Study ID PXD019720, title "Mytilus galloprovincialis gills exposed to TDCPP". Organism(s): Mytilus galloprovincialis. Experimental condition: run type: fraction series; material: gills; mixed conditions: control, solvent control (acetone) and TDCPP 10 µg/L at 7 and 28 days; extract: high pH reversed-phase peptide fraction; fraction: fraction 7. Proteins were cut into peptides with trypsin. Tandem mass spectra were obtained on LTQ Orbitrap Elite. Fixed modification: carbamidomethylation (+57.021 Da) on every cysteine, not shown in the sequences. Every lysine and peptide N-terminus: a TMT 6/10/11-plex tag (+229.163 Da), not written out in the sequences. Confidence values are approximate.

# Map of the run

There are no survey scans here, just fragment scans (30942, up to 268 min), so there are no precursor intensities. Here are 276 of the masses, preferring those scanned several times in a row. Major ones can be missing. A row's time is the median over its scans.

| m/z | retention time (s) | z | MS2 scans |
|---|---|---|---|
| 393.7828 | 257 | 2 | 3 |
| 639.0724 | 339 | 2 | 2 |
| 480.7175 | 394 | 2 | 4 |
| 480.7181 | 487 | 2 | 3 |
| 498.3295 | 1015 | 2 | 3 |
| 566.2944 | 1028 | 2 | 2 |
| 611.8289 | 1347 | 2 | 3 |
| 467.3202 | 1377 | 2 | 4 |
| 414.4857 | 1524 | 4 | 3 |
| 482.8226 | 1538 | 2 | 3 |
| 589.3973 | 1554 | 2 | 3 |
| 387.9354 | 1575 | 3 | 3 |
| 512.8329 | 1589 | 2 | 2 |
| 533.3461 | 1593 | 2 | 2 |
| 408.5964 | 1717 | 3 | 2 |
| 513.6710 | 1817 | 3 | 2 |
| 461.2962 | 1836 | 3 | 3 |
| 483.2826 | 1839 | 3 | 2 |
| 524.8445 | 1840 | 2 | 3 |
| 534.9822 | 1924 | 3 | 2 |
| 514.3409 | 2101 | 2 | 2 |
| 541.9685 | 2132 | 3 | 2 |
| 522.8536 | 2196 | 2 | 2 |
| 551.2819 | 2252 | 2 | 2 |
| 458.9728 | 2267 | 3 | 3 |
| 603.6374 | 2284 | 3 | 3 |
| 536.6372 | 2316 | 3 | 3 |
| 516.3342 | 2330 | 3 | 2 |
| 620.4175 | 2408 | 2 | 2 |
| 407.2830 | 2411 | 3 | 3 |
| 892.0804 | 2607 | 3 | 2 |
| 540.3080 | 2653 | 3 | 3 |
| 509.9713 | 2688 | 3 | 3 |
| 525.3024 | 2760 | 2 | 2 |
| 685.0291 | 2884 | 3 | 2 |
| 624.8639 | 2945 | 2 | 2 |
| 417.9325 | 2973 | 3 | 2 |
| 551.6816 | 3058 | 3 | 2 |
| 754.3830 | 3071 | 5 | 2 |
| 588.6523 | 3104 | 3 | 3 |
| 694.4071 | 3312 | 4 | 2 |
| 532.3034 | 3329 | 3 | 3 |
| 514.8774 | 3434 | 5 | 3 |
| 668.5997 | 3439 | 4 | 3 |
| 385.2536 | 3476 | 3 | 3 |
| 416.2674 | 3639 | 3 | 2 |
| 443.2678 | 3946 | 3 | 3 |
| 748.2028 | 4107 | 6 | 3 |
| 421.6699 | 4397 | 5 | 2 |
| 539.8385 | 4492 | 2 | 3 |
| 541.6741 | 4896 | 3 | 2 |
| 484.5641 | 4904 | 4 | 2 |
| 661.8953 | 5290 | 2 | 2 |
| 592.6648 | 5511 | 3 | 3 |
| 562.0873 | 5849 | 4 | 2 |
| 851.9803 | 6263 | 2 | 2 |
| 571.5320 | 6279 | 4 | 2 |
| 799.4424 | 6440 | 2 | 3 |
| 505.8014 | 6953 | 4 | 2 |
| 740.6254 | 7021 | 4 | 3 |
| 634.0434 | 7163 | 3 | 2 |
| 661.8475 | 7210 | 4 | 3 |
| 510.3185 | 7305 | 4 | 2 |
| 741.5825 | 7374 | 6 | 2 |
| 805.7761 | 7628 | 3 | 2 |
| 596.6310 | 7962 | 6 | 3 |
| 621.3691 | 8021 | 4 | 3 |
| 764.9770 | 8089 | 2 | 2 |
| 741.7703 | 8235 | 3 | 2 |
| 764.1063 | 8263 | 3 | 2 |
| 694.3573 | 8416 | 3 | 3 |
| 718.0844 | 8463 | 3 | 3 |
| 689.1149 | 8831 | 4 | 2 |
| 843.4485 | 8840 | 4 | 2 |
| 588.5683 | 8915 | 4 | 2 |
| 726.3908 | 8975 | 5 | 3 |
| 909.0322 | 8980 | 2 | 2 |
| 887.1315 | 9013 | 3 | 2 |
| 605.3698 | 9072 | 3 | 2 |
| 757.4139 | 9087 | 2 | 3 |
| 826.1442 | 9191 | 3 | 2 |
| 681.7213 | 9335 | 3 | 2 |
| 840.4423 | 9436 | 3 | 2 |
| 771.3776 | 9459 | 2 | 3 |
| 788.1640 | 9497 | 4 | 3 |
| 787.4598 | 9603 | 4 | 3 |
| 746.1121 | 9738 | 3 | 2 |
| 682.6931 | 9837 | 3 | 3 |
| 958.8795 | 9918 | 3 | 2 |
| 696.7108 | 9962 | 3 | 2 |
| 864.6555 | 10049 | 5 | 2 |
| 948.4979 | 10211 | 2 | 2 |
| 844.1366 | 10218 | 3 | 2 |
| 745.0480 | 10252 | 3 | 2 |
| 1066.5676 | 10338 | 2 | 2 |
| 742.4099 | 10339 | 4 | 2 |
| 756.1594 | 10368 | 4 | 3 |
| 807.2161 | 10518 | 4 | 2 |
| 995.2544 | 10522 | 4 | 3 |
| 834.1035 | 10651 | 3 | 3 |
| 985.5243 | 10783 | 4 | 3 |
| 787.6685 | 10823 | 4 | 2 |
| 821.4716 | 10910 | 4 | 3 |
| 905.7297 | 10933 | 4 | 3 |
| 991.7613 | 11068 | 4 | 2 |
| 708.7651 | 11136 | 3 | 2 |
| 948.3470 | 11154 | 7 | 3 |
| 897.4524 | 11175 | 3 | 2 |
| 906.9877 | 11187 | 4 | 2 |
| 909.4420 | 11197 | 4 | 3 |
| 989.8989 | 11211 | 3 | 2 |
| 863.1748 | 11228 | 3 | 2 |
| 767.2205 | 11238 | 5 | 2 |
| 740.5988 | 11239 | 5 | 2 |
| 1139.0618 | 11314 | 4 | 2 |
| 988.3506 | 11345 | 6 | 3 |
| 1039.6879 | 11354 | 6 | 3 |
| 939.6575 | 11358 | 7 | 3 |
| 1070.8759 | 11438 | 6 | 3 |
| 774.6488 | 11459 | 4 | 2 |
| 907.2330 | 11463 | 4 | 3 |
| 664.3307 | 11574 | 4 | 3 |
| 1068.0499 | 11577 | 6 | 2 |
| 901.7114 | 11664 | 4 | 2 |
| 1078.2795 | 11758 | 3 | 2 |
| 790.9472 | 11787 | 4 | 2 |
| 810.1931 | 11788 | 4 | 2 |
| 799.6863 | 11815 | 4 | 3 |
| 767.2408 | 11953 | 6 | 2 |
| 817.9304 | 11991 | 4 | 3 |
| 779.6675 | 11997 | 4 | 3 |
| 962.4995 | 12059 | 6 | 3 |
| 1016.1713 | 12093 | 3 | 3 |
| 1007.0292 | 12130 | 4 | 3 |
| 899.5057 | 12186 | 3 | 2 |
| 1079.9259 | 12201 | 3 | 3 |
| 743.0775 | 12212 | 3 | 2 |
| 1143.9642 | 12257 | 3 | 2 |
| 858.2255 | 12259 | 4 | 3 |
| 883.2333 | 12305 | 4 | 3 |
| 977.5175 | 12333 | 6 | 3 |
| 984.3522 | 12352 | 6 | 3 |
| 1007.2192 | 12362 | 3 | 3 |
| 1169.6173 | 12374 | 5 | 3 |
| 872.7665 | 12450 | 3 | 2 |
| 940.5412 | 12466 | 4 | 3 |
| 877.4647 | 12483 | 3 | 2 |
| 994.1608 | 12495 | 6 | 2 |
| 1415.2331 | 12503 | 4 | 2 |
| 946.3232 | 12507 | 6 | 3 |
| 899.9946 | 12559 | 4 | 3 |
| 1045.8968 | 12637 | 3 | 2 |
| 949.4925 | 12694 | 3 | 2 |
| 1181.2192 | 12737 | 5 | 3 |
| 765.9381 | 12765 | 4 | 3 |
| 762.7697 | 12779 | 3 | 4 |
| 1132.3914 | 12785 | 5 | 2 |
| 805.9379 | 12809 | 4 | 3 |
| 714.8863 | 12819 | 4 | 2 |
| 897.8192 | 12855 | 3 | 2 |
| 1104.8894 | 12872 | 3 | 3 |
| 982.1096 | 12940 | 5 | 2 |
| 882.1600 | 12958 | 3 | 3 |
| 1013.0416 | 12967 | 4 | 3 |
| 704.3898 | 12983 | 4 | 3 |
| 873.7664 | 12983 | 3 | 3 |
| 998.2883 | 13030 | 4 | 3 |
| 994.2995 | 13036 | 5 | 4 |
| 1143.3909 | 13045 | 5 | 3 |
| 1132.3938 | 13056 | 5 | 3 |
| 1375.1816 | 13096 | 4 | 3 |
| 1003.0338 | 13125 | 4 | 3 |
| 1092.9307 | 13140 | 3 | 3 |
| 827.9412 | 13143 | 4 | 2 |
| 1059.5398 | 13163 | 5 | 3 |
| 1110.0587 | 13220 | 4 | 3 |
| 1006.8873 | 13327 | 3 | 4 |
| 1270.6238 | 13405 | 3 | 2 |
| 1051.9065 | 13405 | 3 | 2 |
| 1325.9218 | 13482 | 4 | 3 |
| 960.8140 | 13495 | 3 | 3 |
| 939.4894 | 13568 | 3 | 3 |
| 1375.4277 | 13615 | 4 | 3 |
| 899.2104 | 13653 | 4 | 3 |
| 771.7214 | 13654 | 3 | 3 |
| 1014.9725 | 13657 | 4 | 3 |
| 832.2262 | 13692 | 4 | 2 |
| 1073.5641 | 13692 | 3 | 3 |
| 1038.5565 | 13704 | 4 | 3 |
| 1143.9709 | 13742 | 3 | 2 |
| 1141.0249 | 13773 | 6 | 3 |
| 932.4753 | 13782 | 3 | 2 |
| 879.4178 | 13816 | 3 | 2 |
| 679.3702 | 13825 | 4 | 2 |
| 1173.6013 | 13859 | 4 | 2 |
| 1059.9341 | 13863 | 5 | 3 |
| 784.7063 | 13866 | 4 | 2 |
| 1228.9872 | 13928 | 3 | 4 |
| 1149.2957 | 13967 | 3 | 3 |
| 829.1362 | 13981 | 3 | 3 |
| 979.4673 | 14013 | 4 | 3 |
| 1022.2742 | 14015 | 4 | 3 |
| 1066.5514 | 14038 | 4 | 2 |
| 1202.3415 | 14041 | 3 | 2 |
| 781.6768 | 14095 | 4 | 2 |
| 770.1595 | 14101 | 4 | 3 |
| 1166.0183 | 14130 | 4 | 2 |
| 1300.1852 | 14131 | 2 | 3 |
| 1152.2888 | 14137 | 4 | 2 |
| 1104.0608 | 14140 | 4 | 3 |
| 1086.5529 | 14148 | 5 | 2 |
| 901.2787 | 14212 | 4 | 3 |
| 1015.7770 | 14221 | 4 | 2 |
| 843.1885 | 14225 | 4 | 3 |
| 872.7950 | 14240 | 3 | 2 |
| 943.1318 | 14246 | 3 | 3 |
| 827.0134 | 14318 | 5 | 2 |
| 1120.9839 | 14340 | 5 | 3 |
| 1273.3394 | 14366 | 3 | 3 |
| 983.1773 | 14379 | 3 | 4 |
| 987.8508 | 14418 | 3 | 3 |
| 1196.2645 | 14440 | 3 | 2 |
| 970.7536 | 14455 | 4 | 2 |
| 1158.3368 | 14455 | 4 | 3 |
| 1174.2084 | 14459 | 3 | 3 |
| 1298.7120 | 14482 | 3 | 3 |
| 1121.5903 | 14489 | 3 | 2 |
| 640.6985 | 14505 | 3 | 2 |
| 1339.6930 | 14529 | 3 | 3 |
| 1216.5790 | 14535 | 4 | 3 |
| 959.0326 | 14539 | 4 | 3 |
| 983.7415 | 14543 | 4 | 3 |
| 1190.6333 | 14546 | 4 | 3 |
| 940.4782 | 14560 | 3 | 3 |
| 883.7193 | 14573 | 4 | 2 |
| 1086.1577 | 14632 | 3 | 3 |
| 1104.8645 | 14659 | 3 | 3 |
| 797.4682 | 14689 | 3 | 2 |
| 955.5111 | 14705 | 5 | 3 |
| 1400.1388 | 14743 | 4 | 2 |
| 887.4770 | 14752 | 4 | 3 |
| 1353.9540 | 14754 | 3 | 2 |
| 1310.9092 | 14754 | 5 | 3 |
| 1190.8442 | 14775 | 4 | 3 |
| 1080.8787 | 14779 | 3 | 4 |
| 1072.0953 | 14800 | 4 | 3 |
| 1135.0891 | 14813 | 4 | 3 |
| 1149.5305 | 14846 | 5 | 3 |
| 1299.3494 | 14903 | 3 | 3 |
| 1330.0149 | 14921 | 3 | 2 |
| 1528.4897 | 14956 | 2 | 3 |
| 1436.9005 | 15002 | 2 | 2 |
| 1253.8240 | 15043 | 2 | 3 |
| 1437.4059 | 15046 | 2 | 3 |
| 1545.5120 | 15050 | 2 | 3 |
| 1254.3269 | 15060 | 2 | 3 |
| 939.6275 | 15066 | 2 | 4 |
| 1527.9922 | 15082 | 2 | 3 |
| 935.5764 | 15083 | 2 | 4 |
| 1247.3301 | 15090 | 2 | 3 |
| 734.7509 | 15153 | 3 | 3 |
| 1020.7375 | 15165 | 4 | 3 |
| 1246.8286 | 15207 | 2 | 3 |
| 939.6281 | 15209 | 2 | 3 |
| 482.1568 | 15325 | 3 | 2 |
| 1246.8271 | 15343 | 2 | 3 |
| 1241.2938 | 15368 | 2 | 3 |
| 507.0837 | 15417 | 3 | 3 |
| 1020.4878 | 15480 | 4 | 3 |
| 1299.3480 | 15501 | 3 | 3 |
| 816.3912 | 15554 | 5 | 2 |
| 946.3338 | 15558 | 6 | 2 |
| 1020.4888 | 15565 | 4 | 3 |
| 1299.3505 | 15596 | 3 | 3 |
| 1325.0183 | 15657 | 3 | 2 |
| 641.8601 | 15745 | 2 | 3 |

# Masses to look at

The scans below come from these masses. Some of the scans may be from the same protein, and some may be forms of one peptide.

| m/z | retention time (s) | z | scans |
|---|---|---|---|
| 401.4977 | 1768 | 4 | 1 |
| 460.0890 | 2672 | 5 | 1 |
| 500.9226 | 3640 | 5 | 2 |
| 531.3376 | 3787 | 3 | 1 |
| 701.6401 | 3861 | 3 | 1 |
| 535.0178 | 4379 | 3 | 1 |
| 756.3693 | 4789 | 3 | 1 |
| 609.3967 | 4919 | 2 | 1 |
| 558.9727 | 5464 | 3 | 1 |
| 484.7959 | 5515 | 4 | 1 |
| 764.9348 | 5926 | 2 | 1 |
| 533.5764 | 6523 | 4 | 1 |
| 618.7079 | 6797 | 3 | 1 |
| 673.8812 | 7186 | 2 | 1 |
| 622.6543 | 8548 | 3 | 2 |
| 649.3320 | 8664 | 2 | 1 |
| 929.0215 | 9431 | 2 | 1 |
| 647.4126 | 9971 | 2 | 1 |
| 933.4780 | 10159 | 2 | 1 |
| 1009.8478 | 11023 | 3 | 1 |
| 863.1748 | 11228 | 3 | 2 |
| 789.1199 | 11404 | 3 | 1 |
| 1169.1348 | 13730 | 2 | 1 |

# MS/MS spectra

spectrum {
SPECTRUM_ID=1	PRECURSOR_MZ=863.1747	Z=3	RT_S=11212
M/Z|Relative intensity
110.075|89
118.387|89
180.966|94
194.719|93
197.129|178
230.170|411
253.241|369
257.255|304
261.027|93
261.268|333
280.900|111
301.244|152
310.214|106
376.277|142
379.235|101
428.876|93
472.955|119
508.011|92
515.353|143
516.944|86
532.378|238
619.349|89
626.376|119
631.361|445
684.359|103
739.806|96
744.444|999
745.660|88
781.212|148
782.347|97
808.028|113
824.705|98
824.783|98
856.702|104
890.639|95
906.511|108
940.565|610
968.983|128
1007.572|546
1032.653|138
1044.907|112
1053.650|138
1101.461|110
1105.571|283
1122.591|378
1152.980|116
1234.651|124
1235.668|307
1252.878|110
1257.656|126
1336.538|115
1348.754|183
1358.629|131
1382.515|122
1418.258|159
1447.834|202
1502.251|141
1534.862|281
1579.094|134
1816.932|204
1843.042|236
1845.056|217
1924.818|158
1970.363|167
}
Proposed peptide: VQSSLPVISVILDTSTADRK
P(correct): 99%
Not ruled out: none
Marked peaks: 197.13: int. PV; 230.17: cleaved tag; 301.24: a1; 310.21: int. LPV; 376.28: y1; 515.35: y2-17; 532.38: y2; 631.36: b4; 744.44: b5; 906.51: y6; 940.57: b7; 1007.57: y7; 1053.65: b8; 1105.57: y8-17; 1122.59: y8; 1235.67: y9; 1348.75: y10; 1447.83: y11; 1534.86: y12

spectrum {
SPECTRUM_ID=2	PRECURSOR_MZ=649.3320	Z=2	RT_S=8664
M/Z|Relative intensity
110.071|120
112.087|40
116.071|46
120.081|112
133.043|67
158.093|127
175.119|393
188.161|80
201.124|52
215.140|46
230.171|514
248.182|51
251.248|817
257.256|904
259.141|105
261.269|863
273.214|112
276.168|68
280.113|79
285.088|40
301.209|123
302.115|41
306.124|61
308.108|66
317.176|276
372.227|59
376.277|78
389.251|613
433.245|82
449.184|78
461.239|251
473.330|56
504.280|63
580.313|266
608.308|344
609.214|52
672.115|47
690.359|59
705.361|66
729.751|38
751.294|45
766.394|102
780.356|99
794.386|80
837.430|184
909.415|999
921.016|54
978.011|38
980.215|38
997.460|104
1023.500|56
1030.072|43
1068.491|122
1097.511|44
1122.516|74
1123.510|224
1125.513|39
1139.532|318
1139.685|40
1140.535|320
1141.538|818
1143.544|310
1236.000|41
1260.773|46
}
Proposed peptide: ACFWDLTR
P(correct): 99%
Not ruled out: none
Marked peaks: 112.09: R-17 immonium; 120.08: F immonium; 133.04: C(cam) immonium; 158.09: y1-17; 175.12: y1; 230.17: cleaved tag; 259.14: y2-17; 273.21: a1; 276.17: y2; 301.21: b1; 372.23: y3-17; 389.25: y3; 433.25: a2; 449.18: int. FWD; 461.24: b2; 504.28: y4; 580.31: a3; 608.31: b3; 609.21: int. CFWD; 690.36: y5; 766.39: a4; 794.39: b4; 837.43: y6; 909.42: b5; 997.46: y7

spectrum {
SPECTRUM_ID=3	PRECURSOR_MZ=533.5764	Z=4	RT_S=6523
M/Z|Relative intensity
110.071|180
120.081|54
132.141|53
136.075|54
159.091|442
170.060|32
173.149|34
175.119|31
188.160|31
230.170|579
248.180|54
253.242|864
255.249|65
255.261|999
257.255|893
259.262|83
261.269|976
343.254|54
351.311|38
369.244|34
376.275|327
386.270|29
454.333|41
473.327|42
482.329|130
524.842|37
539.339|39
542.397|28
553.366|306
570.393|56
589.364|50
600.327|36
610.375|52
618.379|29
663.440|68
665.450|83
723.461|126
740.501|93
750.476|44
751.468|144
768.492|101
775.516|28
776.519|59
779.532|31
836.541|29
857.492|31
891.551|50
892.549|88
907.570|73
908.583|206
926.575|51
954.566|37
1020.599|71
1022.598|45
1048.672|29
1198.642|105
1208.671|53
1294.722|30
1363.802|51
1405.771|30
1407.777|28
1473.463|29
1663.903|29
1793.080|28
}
Proposed peptide: RLAPTWEDLSKK
P(correct): 99%
Not ruled out: none
Marked peaks: 159.09: W immonium; 230.17: cleaved tag; 376.28: y1; 386.27: b1; 482.33: b2-17; 524.84: y5^2; 542.40: a3; 553.37: b3-17; 570.39: b3; 589.36: y6^2; 740.50: a5; 750.48: b5-18; 751.47: b5-17; 768.49: b5; 926.58: a6; 954.57: b6; 1048.67: y5; 1198.64: b8; 1363.80: y7

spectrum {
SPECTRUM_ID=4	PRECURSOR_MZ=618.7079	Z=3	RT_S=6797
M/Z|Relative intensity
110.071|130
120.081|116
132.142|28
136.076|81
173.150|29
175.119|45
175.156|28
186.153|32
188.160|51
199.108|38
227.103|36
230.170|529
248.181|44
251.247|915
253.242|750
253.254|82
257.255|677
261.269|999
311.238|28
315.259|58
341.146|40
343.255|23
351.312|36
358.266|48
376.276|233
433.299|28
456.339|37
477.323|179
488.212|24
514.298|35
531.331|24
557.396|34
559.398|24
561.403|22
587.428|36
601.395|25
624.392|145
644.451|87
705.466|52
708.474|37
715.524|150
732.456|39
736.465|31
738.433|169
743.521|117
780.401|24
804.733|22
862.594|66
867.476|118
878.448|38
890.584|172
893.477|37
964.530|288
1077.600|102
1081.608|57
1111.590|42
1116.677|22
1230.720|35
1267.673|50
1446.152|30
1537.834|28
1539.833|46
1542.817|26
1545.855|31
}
Proposed peptide: KGVFPENFTK
P(correct): 99%
Not ruled out: none
Marked peaks: 120.08: F immonium; 230.17: cleaved tag; 341.15: int. PEN; 358.27: y1-18; 376.28: y1; 477.32: y2; 488.21: int. FPEN; 587.43: b1; 624.39: y3; 644.45: b2; 715.52: a3; 738.43: y4; 743.52: b3; 862.59: a4; 867.48: y5; 890.58: b4; 964.53: y6; 1111.59: y7; 1116.68: b6; 1230.72: b7; 1267.67: y9

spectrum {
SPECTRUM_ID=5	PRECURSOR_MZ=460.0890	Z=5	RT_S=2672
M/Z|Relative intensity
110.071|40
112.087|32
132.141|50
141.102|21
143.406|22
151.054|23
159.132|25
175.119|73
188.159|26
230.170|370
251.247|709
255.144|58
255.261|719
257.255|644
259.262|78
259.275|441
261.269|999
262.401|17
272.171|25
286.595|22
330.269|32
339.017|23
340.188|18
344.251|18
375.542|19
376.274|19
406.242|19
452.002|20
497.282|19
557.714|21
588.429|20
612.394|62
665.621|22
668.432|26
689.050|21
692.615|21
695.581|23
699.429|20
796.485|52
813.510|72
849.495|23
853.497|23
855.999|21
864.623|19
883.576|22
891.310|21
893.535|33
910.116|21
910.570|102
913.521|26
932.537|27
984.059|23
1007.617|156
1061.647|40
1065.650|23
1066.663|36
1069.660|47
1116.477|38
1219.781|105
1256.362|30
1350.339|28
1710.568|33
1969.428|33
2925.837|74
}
Proposed peptide: KEESKPPPSKPR
P(correct): 90%
Not ruled out: none
Marked peaks: 112.09: R-17 immonium; 175.12: y1; 230.17: cleaved tag; 255.14: y2-17; 272.17: y2; 612.39: y3-17; 699.43: y4-17; 796.49: y5-17; 813.51: y5; 893.54: y6-17; 910.57: y6; 932.54: b4; 1007.62: y7; 1061.65: b11^2

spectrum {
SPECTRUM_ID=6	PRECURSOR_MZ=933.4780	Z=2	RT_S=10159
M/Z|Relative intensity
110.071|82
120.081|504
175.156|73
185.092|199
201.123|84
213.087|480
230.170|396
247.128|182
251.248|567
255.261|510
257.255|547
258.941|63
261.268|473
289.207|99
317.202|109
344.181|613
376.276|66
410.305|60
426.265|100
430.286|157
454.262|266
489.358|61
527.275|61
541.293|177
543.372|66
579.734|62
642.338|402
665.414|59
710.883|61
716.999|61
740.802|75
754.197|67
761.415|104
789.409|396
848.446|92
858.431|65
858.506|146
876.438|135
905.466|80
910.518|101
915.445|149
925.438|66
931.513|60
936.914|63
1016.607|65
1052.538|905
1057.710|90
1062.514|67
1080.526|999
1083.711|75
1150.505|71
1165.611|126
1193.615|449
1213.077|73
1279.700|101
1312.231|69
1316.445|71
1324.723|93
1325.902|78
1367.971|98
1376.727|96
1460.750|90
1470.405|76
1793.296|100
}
Proposed peptide: SHSTFSGFLISEPDI
P(correct): 99%
Not ruled out: none
Marked peaks: 110.07: H immonium; 120.08: F immonium; 230.17: cleaved tag; 247.13: y2; 289.21: a1; 317.20: b1; 344.18: y3; 426.27: a2; 454.26: b2; 541.29: b3; 642.34: b4; 761.42: a5; 789.41: b5; 848.45: a6; 858.43: b6-18; 876.44: b6; 915.45: b7-18; 1052.54: a8; 1062.51: b8-18; 1080.53: b8; 1193.62: b9

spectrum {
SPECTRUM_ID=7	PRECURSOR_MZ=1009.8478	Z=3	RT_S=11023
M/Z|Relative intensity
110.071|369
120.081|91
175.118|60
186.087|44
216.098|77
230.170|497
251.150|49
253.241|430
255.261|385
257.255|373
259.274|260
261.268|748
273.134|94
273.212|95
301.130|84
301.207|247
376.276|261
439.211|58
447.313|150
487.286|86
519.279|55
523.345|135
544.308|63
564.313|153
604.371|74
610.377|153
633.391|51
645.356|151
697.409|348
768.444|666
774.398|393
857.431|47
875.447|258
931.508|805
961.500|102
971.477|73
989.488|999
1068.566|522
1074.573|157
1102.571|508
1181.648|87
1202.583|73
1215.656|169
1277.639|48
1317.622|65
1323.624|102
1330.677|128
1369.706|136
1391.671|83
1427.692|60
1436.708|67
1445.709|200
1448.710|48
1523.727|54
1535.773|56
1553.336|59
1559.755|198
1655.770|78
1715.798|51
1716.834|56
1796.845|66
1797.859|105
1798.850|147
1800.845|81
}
Proposed peptide: AWGTETNILDDNVGMIHYASSFK
P(correct): 99%
Not ruled out: none
Marked peaks: 110.07: H immonium; 120.08: F immonium; 216.10: int. TN; 230.17: cleaved tag; 251.15: int. IH; 273.13: int. HY-28; 273.21: a1; 301.13: int. HY; 301.21: b1; 376.28: y1; 439.21: int. GMIH; 487.29: b2; 523.35: y2; 544.31: b3; 610.38: y3; 645.36: b4; 697.41: y4; 768.44: y5; 774.40: b5; 857.43: b6-18; 875.45: b6; 931.51: y6; 961.50: a7; 971.48: b7-18; 989.49: b7; 1068.57: y7; 1074.57: a8; 1102.57: b8; 1181.65: y8; 1215.66: b9; 1317.62: b22-18^2; 1330.68: b10; 1369.71: y10; 1427.69: b11-18; 1445.71: b11; 1559.76: b12

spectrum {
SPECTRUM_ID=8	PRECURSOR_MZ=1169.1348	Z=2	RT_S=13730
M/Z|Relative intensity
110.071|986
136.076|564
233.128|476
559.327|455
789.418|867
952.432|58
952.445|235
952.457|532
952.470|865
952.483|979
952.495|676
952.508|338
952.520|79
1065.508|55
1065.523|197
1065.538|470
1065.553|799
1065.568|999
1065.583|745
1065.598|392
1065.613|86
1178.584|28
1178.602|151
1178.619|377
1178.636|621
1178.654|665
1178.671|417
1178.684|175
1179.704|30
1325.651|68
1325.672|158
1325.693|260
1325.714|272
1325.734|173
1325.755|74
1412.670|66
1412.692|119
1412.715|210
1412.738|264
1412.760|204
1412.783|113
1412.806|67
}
Proposed peptide: ITDTEYLIFSPYVSIHPL
P(correct): 90%
Not ruled out: none
Marked peaks: 110.07: H immonium; 136.08: Y immonium; 559.33: b3; 789.42: b5; 952.48: b6; 1065.57: b7; 1178.65: b8; 1325.71: b9; 1412.76: b10

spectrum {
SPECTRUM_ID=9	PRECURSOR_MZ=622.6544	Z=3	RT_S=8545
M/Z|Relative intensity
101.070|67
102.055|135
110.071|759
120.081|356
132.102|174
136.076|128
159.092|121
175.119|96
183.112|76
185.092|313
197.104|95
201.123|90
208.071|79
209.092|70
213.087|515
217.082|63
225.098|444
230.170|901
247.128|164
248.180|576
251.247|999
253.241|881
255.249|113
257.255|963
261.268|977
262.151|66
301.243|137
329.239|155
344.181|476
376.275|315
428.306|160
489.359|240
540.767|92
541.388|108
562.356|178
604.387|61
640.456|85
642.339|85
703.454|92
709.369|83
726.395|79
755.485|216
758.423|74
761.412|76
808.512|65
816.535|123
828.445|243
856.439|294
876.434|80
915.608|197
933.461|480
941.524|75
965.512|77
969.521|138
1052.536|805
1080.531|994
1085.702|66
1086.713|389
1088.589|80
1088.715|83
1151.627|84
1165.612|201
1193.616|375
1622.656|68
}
The same neutral mass as scan 6, at another charge, but 27 min earlier. Shared peaks include scan 6's b4, b6, b8, b9, y2 and y3.
Proposed peptide: SHSTFSGFLISEPDI
P(correct): 99%
Not ruled out: none
Marked peaks: 102.06: E immonium; 110.07: H immonium; 120.08: F immonium; 132.10: y1; 230.17: cleaved tag; 247.13: y2; 344.18: y3; 540.77: b8^2; 642.34: b4; 876.43: b6; 933.46: b7; 1052.54: a8; 1080.53: b8; 1165.61: a9; 1193.62: b9

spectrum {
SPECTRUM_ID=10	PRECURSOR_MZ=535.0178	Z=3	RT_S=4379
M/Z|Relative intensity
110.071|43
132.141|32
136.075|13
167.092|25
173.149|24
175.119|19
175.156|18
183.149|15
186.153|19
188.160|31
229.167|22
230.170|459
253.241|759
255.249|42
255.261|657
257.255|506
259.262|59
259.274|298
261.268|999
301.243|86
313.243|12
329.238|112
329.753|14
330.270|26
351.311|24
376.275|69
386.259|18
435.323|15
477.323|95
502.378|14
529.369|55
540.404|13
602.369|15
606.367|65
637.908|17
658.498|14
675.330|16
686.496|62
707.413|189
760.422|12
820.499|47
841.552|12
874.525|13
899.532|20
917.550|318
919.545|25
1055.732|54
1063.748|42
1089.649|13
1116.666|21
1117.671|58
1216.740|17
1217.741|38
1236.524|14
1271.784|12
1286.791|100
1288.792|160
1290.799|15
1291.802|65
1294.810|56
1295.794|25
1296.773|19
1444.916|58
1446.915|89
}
Proposed peptide: VKPITETK
P(correct): 99%
Not ruled out: none
Marked peaks: 230.17: cleaved tag; 301.24: a1; 329.24: b1; 376.28: y1; 477.32: y2; 606.37: y3; 637.91: y7^2; 658.50: a2; 686.50: b2; 707.41: y4; 820.50: y5; 899.53: y6-18; 917.55: y6

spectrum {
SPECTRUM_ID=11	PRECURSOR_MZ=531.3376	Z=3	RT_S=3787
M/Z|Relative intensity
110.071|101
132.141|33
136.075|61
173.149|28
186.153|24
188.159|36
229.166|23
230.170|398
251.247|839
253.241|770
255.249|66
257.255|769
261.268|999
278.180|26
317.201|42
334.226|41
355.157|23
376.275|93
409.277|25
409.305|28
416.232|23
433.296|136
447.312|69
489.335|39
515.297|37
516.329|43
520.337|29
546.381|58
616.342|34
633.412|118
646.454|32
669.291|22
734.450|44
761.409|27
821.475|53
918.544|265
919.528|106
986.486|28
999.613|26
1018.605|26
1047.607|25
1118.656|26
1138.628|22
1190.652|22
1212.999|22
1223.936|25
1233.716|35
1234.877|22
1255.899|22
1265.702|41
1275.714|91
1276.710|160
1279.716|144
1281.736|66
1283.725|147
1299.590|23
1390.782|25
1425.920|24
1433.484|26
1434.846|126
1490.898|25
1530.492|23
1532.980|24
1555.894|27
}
Proposed peptide: SKPSTSLGK
P(correct): 90%
Not ruled out: none
Marked peaks: 230.17: cleaved tag; 317.20: b1; 376.28: y1; 433.30: y2; 515.30: b6-17^2; 546.38: y3; 633.41: y4; 918.54: y7

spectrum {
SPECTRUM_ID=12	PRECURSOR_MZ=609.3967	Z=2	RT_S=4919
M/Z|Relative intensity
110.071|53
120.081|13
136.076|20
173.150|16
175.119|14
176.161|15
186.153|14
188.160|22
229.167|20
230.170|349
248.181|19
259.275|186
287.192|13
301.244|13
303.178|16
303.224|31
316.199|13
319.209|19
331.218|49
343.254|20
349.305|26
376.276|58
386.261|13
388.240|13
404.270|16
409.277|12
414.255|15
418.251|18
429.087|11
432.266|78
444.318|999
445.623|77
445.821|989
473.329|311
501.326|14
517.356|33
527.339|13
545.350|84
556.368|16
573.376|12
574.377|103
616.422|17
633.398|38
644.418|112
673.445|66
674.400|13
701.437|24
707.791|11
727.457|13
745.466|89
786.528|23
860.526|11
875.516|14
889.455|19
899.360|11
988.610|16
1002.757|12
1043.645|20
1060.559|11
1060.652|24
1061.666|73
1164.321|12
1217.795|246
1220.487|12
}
Proposed peptide: TTLVTPK
P(correct): 98%
Not ruled out: none
Marked peaks: 230.17: cleaved tag; 303.22: a1; 331.22: b1; 376.28: y1; 404.27: a2; 414.26: b2-18; 432.27: b2; 473.33: y2; 517.36: a3; 527.34: b3-18; 545.35: b3; 556.37: y3-18; 574.38: y3; 616.42: a4; 644.42: b4; 673.45: y4; 727.46: b5-18; 745.47: b5; 786.53: y5; 1217.80: precursor

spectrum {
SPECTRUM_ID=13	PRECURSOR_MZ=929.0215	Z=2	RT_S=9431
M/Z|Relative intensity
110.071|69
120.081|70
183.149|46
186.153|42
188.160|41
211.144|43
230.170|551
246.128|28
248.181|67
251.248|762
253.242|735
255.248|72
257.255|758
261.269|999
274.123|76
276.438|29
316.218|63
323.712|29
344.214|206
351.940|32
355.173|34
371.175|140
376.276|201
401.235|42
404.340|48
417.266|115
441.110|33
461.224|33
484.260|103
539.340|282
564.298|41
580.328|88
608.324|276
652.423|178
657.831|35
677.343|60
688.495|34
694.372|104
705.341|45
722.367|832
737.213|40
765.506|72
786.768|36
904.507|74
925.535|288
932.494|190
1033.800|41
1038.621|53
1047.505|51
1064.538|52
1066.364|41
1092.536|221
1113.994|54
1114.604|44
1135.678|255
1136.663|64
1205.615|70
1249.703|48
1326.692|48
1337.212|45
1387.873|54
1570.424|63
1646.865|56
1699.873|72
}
Proposed peptide: NTYNPICIIYK
P(correct): 99%
Not ruled out: none
Marked peaks: 230.17: cleaved tag; 316.22: a1; 344.21: b1; 371.18: int. PIC; 376.28: y1; 417.27: a2; 484.26: int. PICI; 539.34: y2; 580.33: a3; 608.32: b3; 652.42: y3; 694.37: a4; 705.34: b4-17; 722.37: b4; 765.51: y4; 904.51: a6; 925.54: y5; 932.49: b6; 1038.62: y6; 1064.54: a7; 1092.54: b7; 1135.68: y7; 1205.62: b8; 1249.70: y8

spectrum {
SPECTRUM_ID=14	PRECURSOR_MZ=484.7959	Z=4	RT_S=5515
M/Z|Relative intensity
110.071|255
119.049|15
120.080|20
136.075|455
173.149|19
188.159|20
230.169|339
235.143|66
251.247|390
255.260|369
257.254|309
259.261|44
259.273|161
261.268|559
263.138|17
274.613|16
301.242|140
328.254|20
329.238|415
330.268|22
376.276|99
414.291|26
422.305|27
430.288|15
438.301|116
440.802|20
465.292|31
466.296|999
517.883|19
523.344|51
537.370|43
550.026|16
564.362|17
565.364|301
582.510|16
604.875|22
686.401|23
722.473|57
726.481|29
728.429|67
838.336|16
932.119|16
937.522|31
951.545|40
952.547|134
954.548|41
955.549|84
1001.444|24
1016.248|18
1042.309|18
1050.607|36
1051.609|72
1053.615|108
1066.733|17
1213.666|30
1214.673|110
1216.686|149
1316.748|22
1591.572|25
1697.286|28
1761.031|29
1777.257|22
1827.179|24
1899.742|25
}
Proposed peptide: VHVYVNDKFK
P(correct): 99%
Not ruled out: none
Marked peaks: 110.07: H immonium; 120.08: F immonium; 136.08: Y immonium; 230.17: cleaved tag; 235.14: int. VY-28; 263.14: int. VY; 301.24: a1; 329.24: b1; 376.28: y1; 438.30: a2; 440.80: y3^2; 466.30: b2; 523.34: y2; 537.37: a3; 565.36: b3; 604.88: y6^2; 686.40: y7^2; 728.43: b4

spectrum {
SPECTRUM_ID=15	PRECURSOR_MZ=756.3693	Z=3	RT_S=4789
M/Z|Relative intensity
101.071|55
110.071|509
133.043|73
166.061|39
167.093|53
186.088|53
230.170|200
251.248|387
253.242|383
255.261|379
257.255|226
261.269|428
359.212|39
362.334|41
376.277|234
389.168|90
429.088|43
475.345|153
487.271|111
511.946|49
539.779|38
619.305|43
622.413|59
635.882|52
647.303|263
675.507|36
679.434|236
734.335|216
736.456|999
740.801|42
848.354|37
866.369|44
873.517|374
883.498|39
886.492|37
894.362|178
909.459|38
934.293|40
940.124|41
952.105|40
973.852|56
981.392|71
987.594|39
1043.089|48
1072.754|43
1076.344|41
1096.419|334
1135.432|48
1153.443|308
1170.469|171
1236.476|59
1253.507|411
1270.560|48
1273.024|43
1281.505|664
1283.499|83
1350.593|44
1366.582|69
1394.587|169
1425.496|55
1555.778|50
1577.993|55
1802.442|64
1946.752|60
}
Proposed peptide: EGACSCSDGQIHGGFVK
P(correct): 99%
Not ruled out: none
Marked peaks: 101.07: Q immonium; 110.07: H immonium; 133.04: C(cam) immonium; 186.09: int. GQ; 230.17: cleaved tag; 359.21: b1; 376.28: y1; 475.35: y2; 487.27: b3; 619.31: a4; 622.41: y3; 647.30: b4; 679.43: y4; 734.34: b5; 736.46: y5; 866.37: a6; 873.52: y6; 894.36: b6; 981.39: b7; 1096.42: b8; 1135.43: b9-18; 1153.44: b9; 1253.51: a10; 1281.51: b10; 1394.59: b11

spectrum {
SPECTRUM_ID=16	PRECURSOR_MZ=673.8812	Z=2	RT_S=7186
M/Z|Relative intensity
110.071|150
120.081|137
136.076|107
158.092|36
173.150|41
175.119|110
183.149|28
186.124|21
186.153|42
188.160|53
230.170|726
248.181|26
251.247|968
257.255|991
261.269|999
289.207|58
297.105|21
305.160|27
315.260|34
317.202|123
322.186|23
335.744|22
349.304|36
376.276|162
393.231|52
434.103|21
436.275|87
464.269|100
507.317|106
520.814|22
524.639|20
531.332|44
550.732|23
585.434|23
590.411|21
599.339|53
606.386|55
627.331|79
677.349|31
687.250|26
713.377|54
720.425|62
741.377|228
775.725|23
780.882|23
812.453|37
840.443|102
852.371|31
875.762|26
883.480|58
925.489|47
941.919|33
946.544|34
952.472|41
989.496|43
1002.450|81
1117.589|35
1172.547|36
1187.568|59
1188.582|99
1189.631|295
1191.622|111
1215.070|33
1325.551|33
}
Proposed peptide: SFYNVMK
P(correct): 99%
Not ruled out: none
Marked peaks: 120.08: F immonium; 136.08: Y immonium; 230.17: cleaved tag; 289.21: a1; 317.20: b1; 376.28: y1; 436.28: a2; 464.27: b2; 507.32: y2; 599.34: a3; 606.39: y3; 627.33: b3; 713.38: a4; 720.43: y4; 741.38: b4; 812.45: a5; 840.44: b5; 883.48: y5

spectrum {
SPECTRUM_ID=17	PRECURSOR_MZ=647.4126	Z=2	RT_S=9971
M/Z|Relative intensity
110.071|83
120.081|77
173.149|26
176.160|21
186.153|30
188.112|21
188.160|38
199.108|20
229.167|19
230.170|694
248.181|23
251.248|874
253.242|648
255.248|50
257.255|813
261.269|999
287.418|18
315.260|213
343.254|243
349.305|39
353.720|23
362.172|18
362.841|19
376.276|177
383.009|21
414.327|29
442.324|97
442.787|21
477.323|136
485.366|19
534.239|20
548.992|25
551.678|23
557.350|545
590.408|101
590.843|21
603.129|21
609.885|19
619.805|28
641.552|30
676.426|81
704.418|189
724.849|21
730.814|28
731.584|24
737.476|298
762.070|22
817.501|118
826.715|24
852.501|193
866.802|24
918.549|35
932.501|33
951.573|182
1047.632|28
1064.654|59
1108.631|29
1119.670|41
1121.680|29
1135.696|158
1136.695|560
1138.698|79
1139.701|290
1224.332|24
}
Proposed peptide: LVDFLTK
P(correct): 99%
Not ruled out: none
Marked peaks: 120.08: F immonium; 230.17: cleaved tag; 315.26: a1; 343.25: b1; 362.17: int. VDF; 376.28: y1; 414.33: a2; 442.32: b2; 477.32: y2; 557.35: b3; 590.41: y3; 676.43: a4; 704.42: b4; 737.48: y4; 817.50: b5; 852.50: y5; 918.55: b6; 951.57: y6

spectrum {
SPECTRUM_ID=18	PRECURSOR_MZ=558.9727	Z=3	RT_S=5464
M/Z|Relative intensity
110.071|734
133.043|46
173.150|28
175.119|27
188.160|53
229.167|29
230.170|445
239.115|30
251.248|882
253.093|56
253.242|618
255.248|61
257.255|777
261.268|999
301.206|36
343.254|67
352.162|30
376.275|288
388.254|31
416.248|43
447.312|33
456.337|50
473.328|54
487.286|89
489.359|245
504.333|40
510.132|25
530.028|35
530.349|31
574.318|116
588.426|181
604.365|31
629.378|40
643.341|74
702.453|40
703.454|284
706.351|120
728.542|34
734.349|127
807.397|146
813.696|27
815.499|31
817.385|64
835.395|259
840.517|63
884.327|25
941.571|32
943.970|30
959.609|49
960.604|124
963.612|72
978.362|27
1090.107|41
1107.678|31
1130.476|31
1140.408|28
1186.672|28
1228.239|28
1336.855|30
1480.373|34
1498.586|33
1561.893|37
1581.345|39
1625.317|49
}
Proposed peptide: WASCTHDVIK
P(correct): 99%
Not ruled out: none
Marked peaks: 110.07: H immonium; 133.04: C(cam) immonium; 230.17: cleaved tag; 352.16: int. HDV; 376.28: y1; 388.25: a1; 416.25: b1; 487.29: b2; 489.36: y2; 574.32: b3; 588.43: y3; 703.45: y4; 706.35: a4; 734.35: b4; 807.40: a5; 817.39: b5-18; 835.40: b5; 840.52: y5

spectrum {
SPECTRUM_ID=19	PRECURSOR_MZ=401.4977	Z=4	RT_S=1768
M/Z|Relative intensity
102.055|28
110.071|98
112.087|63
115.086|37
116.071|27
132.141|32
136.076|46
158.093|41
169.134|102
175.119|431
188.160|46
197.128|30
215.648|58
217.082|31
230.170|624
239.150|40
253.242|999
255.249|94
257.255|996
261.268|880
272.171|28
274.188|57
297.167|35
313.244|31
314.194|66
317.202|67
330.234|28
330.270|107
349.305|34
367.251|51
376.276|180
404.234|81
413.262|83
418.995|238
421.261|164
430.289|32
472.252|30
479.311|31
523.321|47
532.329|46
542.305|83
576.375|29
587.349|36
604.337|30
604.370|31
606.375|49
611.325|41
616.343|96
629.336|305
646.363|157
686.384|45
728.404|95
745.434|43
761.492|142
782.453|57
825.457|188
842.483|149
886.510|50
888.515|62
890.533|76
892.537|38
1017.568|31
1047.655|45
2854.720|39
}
Proposed peptide: SSKPVSEVRR
P(correct): 99%
Not ruled out: none
Marked peaks: 102.06: E immonium; 112.09: R-17 immonium; 158.09: y1-17; 175.12: y1; 215.65: y3^2; 230.17: cleaved tag; 314.19: y2-17; 317.20: b1; 404.23: b2; 413.26: y3-17; 421.26: b4-17^2; 430.29: y3; 472.25: int. SEVR; 479.31: b5^2; 542.31: y4-17; 587.35: b7^2; 629.34: y5-17; 646.36: y5; 728.40: y6-17; 745.43: y6; 761.49: b3; 825.46: y7-17; 842.48: y7

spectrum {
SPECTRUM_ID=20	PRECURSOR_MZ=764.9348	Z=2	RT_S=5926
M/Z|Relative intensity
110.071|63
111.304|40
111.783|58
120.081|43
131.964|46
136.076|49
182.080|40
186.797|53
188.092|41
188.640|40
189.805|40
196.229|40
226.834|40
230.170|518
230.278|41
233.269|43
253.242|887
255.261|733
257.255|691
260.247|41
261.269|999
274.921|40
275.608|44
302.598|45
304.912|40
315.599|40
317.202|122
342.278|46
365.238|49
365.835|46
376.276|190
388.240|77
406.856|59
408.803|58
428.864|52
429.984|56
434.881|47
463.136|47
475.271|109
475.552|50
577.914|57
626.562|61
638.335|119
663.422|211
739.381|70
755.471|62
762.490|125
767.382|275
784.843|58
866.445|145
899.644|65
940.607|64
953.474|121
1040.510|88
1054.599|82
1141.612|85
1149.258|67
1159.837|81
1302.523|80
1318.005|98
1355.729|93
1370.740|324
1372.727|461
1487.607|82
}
Proposed peptide: SASYEVSSLK
P(correct): 99%
Not ruled out: none
Marked peaks: 136.08: Y immonium; 230.17: cleaved tag; 317.20: b1; 376.28: y1; 388.24: b2; 475.27: b3; 638.34: b4; 663.42: y4; 739.38: a5; 762.49: y5; 767.38: b5; 866.45: b6; 953.47: b7; 1040.51: b8; 1054.60: y7

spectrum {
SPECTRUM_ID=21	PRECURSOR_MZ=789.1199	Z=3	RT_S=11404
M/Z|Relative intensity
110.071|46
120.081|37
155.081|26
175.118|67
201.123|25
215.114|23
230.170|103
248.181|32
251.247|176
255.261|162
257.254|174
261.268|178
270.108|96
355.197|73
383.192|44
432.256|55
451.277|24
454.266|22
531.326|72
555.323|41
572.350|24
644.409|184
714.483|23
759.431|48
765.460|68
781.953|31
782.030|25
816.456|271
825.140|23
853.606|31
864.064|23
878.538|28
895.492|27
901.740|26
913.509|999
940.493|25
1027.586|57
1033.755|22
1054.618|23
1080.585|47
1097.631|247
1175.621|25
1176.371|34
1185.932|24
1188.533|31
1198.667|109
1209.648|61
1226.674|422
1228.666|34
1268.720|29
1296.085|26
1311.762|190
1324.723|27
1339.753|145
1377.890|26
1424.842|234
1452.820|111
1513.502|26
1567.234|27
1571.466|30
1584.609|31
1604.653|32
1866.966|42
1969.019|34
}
Proposed peptide: WRPILSDELLPGDIVSIGR
P(correct): 99%
Not ruled out: none
Marked peaks: 155.08: int. PG; 175.12: y1; 201.12: int. LS; 215.11: y2-17; 230.17: cleaved tag; 270.11: int. PGD; 383.19: int. LPGD; 432.26: y4; 531.33: y5; 555.32: b2-17; 572.35: b2; 644.41: y6; 759.43: y7; 765.46: b4-17; 816.46: y8; 878.54: b5-17; 895.49: y9-18; 913.51: y9; 1097.63: b7; 1209.65: b8-17; 1226.67: b8; 1268.72: y12; 1311.76: a9; 1339.75: b9

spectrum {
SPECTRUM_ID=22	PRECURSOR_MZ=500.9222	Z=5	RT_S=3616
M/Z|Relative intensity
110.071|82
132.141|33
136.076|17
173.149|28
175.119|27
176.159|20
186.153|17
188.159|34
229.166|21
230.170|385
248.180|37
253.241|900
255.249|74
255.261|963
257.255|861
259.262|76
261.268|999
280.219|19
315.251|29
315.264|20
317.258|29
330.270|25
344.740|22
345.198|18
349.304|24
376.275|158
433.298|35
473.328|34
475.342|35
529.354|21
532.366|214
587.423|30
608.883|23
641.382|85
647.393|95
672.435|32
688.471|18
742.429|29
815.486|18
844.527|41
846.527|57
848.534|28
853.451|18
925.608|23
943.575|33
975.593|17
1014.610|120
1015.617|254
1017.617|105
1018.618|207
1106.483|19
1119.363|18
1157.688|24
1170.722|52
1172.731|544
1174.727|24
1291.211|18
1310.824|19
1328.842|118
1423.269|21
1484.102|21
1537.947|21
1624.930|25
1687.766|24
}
Proposed peptide: KTAKPDPAKN(deam)GVK
P(correct): 99%
Not ruled out: none
Marked peaks: 230.17: cleaved tag; 344.74: b2^2; 376.28: y1; 475.34: y2; 532.37: y3; 587.42: b1; 647.39: y4; 688.47: b2; 1172.73: y7; 1310.82: b6-18; 1328.84: b6

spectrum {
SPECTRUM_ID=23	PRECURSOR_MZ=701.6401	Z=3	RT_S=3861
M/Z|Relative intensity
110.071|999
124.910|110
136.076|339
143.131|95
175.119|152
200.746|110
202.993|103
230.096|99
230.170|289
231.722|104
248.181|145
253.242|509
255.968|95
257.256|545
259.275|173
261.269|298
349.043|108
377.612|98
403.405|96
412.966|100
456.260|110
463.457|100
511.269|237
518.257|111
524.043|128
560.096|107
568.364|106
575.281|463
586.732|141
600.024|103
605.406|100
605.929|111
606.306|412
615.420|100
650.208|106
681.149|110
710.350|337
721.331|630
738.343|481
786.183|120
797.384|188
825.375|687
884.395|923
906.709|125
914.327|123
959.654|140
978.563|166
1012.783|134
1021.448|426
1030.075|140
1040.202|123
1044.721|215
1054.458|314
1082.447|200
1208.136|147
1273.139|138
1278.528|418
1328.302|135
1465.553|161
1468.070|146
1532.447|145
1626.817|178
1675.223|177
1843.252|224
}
Proposed peptide: QCGYSPCHYDTVCAR
P(correct): 99%
Not ruled out: none
Marked peaks: 110.07: H immonium; 136.08: Y immonium; 175.12: y1; 230.17: cleaved tag; 518.26: b2; 575.28: b3; 606.31: y5; 710.35: a4; 721.33: y6; 738.34: b4; 797.38: a5; 825.38: b5; 884.40: y7; 1021.45: y8; 1054.46: a7; 1082.45: b7; 1278.53: y10

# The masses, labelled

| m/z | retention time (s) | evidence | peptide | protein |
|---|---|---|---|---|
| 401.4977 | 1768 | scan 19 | SSKPVSEVRR | Microtubule-associated protein 1 (A0A8B6FCP0) |
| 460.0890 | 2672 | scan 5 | KEESKPPPSKPR | Microtubule-associated protein 1 (A0A8B6FCP0) |
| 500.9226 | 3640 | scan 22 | KTAKPDPAKN(deam)GVK | Microtubule-associated protein 1 (A0A8B6FCP0) |
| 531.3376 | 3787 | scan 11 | SKPSTSLGK | Microtubule-associated protein 1 (A0A8B6FCP0) |
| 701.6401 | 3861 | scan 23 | QCGYSPCHYDTVCAR | NTR domain-containing protein (A0A8B6BPL4) |
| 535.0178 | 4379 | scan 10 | VKPITETK | Galectin (A0A8B6BXH8) |
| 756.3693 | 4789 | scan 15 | EGACSCSDGQIHGGFVK | Fibrillin 1 (A0A8B6BVV5) |
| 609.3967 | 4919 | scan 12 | TTLVTPK | NTR domain-containing protein (A0A8B6BPL4) |
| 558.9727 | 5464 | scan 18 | WASCTHDVIK | Uncharacterized protein (A0A8B6HF91) |
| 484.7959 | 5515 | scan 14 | VHVYVNDKFK | Galectin (A0A8B6BXH8) |
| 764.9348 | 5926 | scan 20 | SASYEVSSLK | Fibrillin 1 (A0A8B6BVV5) |
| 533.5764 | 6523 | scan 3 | RLAPTWEDLSKK | Thioredoxin domain-containing protein 5 (A0A8B6BT38) |
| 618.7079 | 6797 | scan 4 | KGVFPENFTK | Amphiphysin (A0A8B6E4C0) |
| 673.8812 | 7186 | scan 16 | SFYNVMK | Amphiphysin (A0A8B6E4C0) |
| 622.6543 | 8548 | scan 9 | SHSTFSGFLISEPDI | C1q domain-containing protein (A0A8B6D0S5) |
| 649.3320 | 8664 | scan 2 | ACFWDLTR | Microtubule-associated protein 1 (A0A8B6FCP0) |
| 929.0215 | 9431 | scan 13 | NTYNPICIIYK | Uncharacterized protein (A0A8B6HF91) |
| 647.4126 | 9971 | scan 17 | LVDFLTK | Calcium binding protein 39 (A0A8B6E768) |
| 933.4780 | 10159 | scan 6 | SHSTFSGFLISEPDI | C1q domain-containing protein (A0A8B6D0S5) |
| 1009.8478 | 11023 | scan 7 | AWGTETNILDDNVGMIHYASSFK | Galectin (A0A8B6BXH8) |
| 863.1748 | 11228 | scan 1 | VQSSLPVISVILDTSTADRK | Fibrillin 1 (A0A8B6BVV5) |
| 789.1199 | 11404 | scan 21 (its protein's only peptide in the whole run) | WRPILSDELLPGDIVSIGR | Cation-transporting ATPase 13A1 (A0A8B6DZJ4) (rests on one peptide) |
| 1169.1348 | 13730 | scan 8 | ITDTEYLIFSPYVSIHPL | Galectin (A0A8B6BXH8) |

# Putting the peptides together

- Scans 1, 15 and 20: 3 peptides of Fibrillin 1 (MGAL_10B012174, A0A8B6BVV5). These scans cover residues 348-357 and 489-525 of its 752 residues.
- Scans 2, 5, 11, 19 and 22: 5 peptides of Microtubule-associated protein 1 (MGAL_10B001951, A0A8B6FCP0). These scans cover residues 275-282, 522-531, 559-570, 1332-1344 and 1383-1391 of its 1529 residues.
- Scans 4 and 16: 2 peptides of Amphiphysin (MGAL_10B030409, A0A8B6E4C0). These scans cover residues 7-13 and 523-532 of its 534 residues.
- Scans 7, 8, 10 and 14: 4 peptides of Galectin (MGAL_10B059578, A0A8B6BXH8). These scans cover residues 76-98, 101-118 and 128-145 of its 145 residues.
- Scans 12 and 23: 2 peptides of NTR domain-containing protein (MGAL_10B092205A, A0A8B6BPL4). These scans cover residues 90-96 and 173-187 of its 198 residues.
- Scans 13 and 18: 2 peptides of Uncharacterized protein (MGAL_10B080421, A0A8B6HF91). These scans cover residues 93-103 and 158-167 of its 191 residues.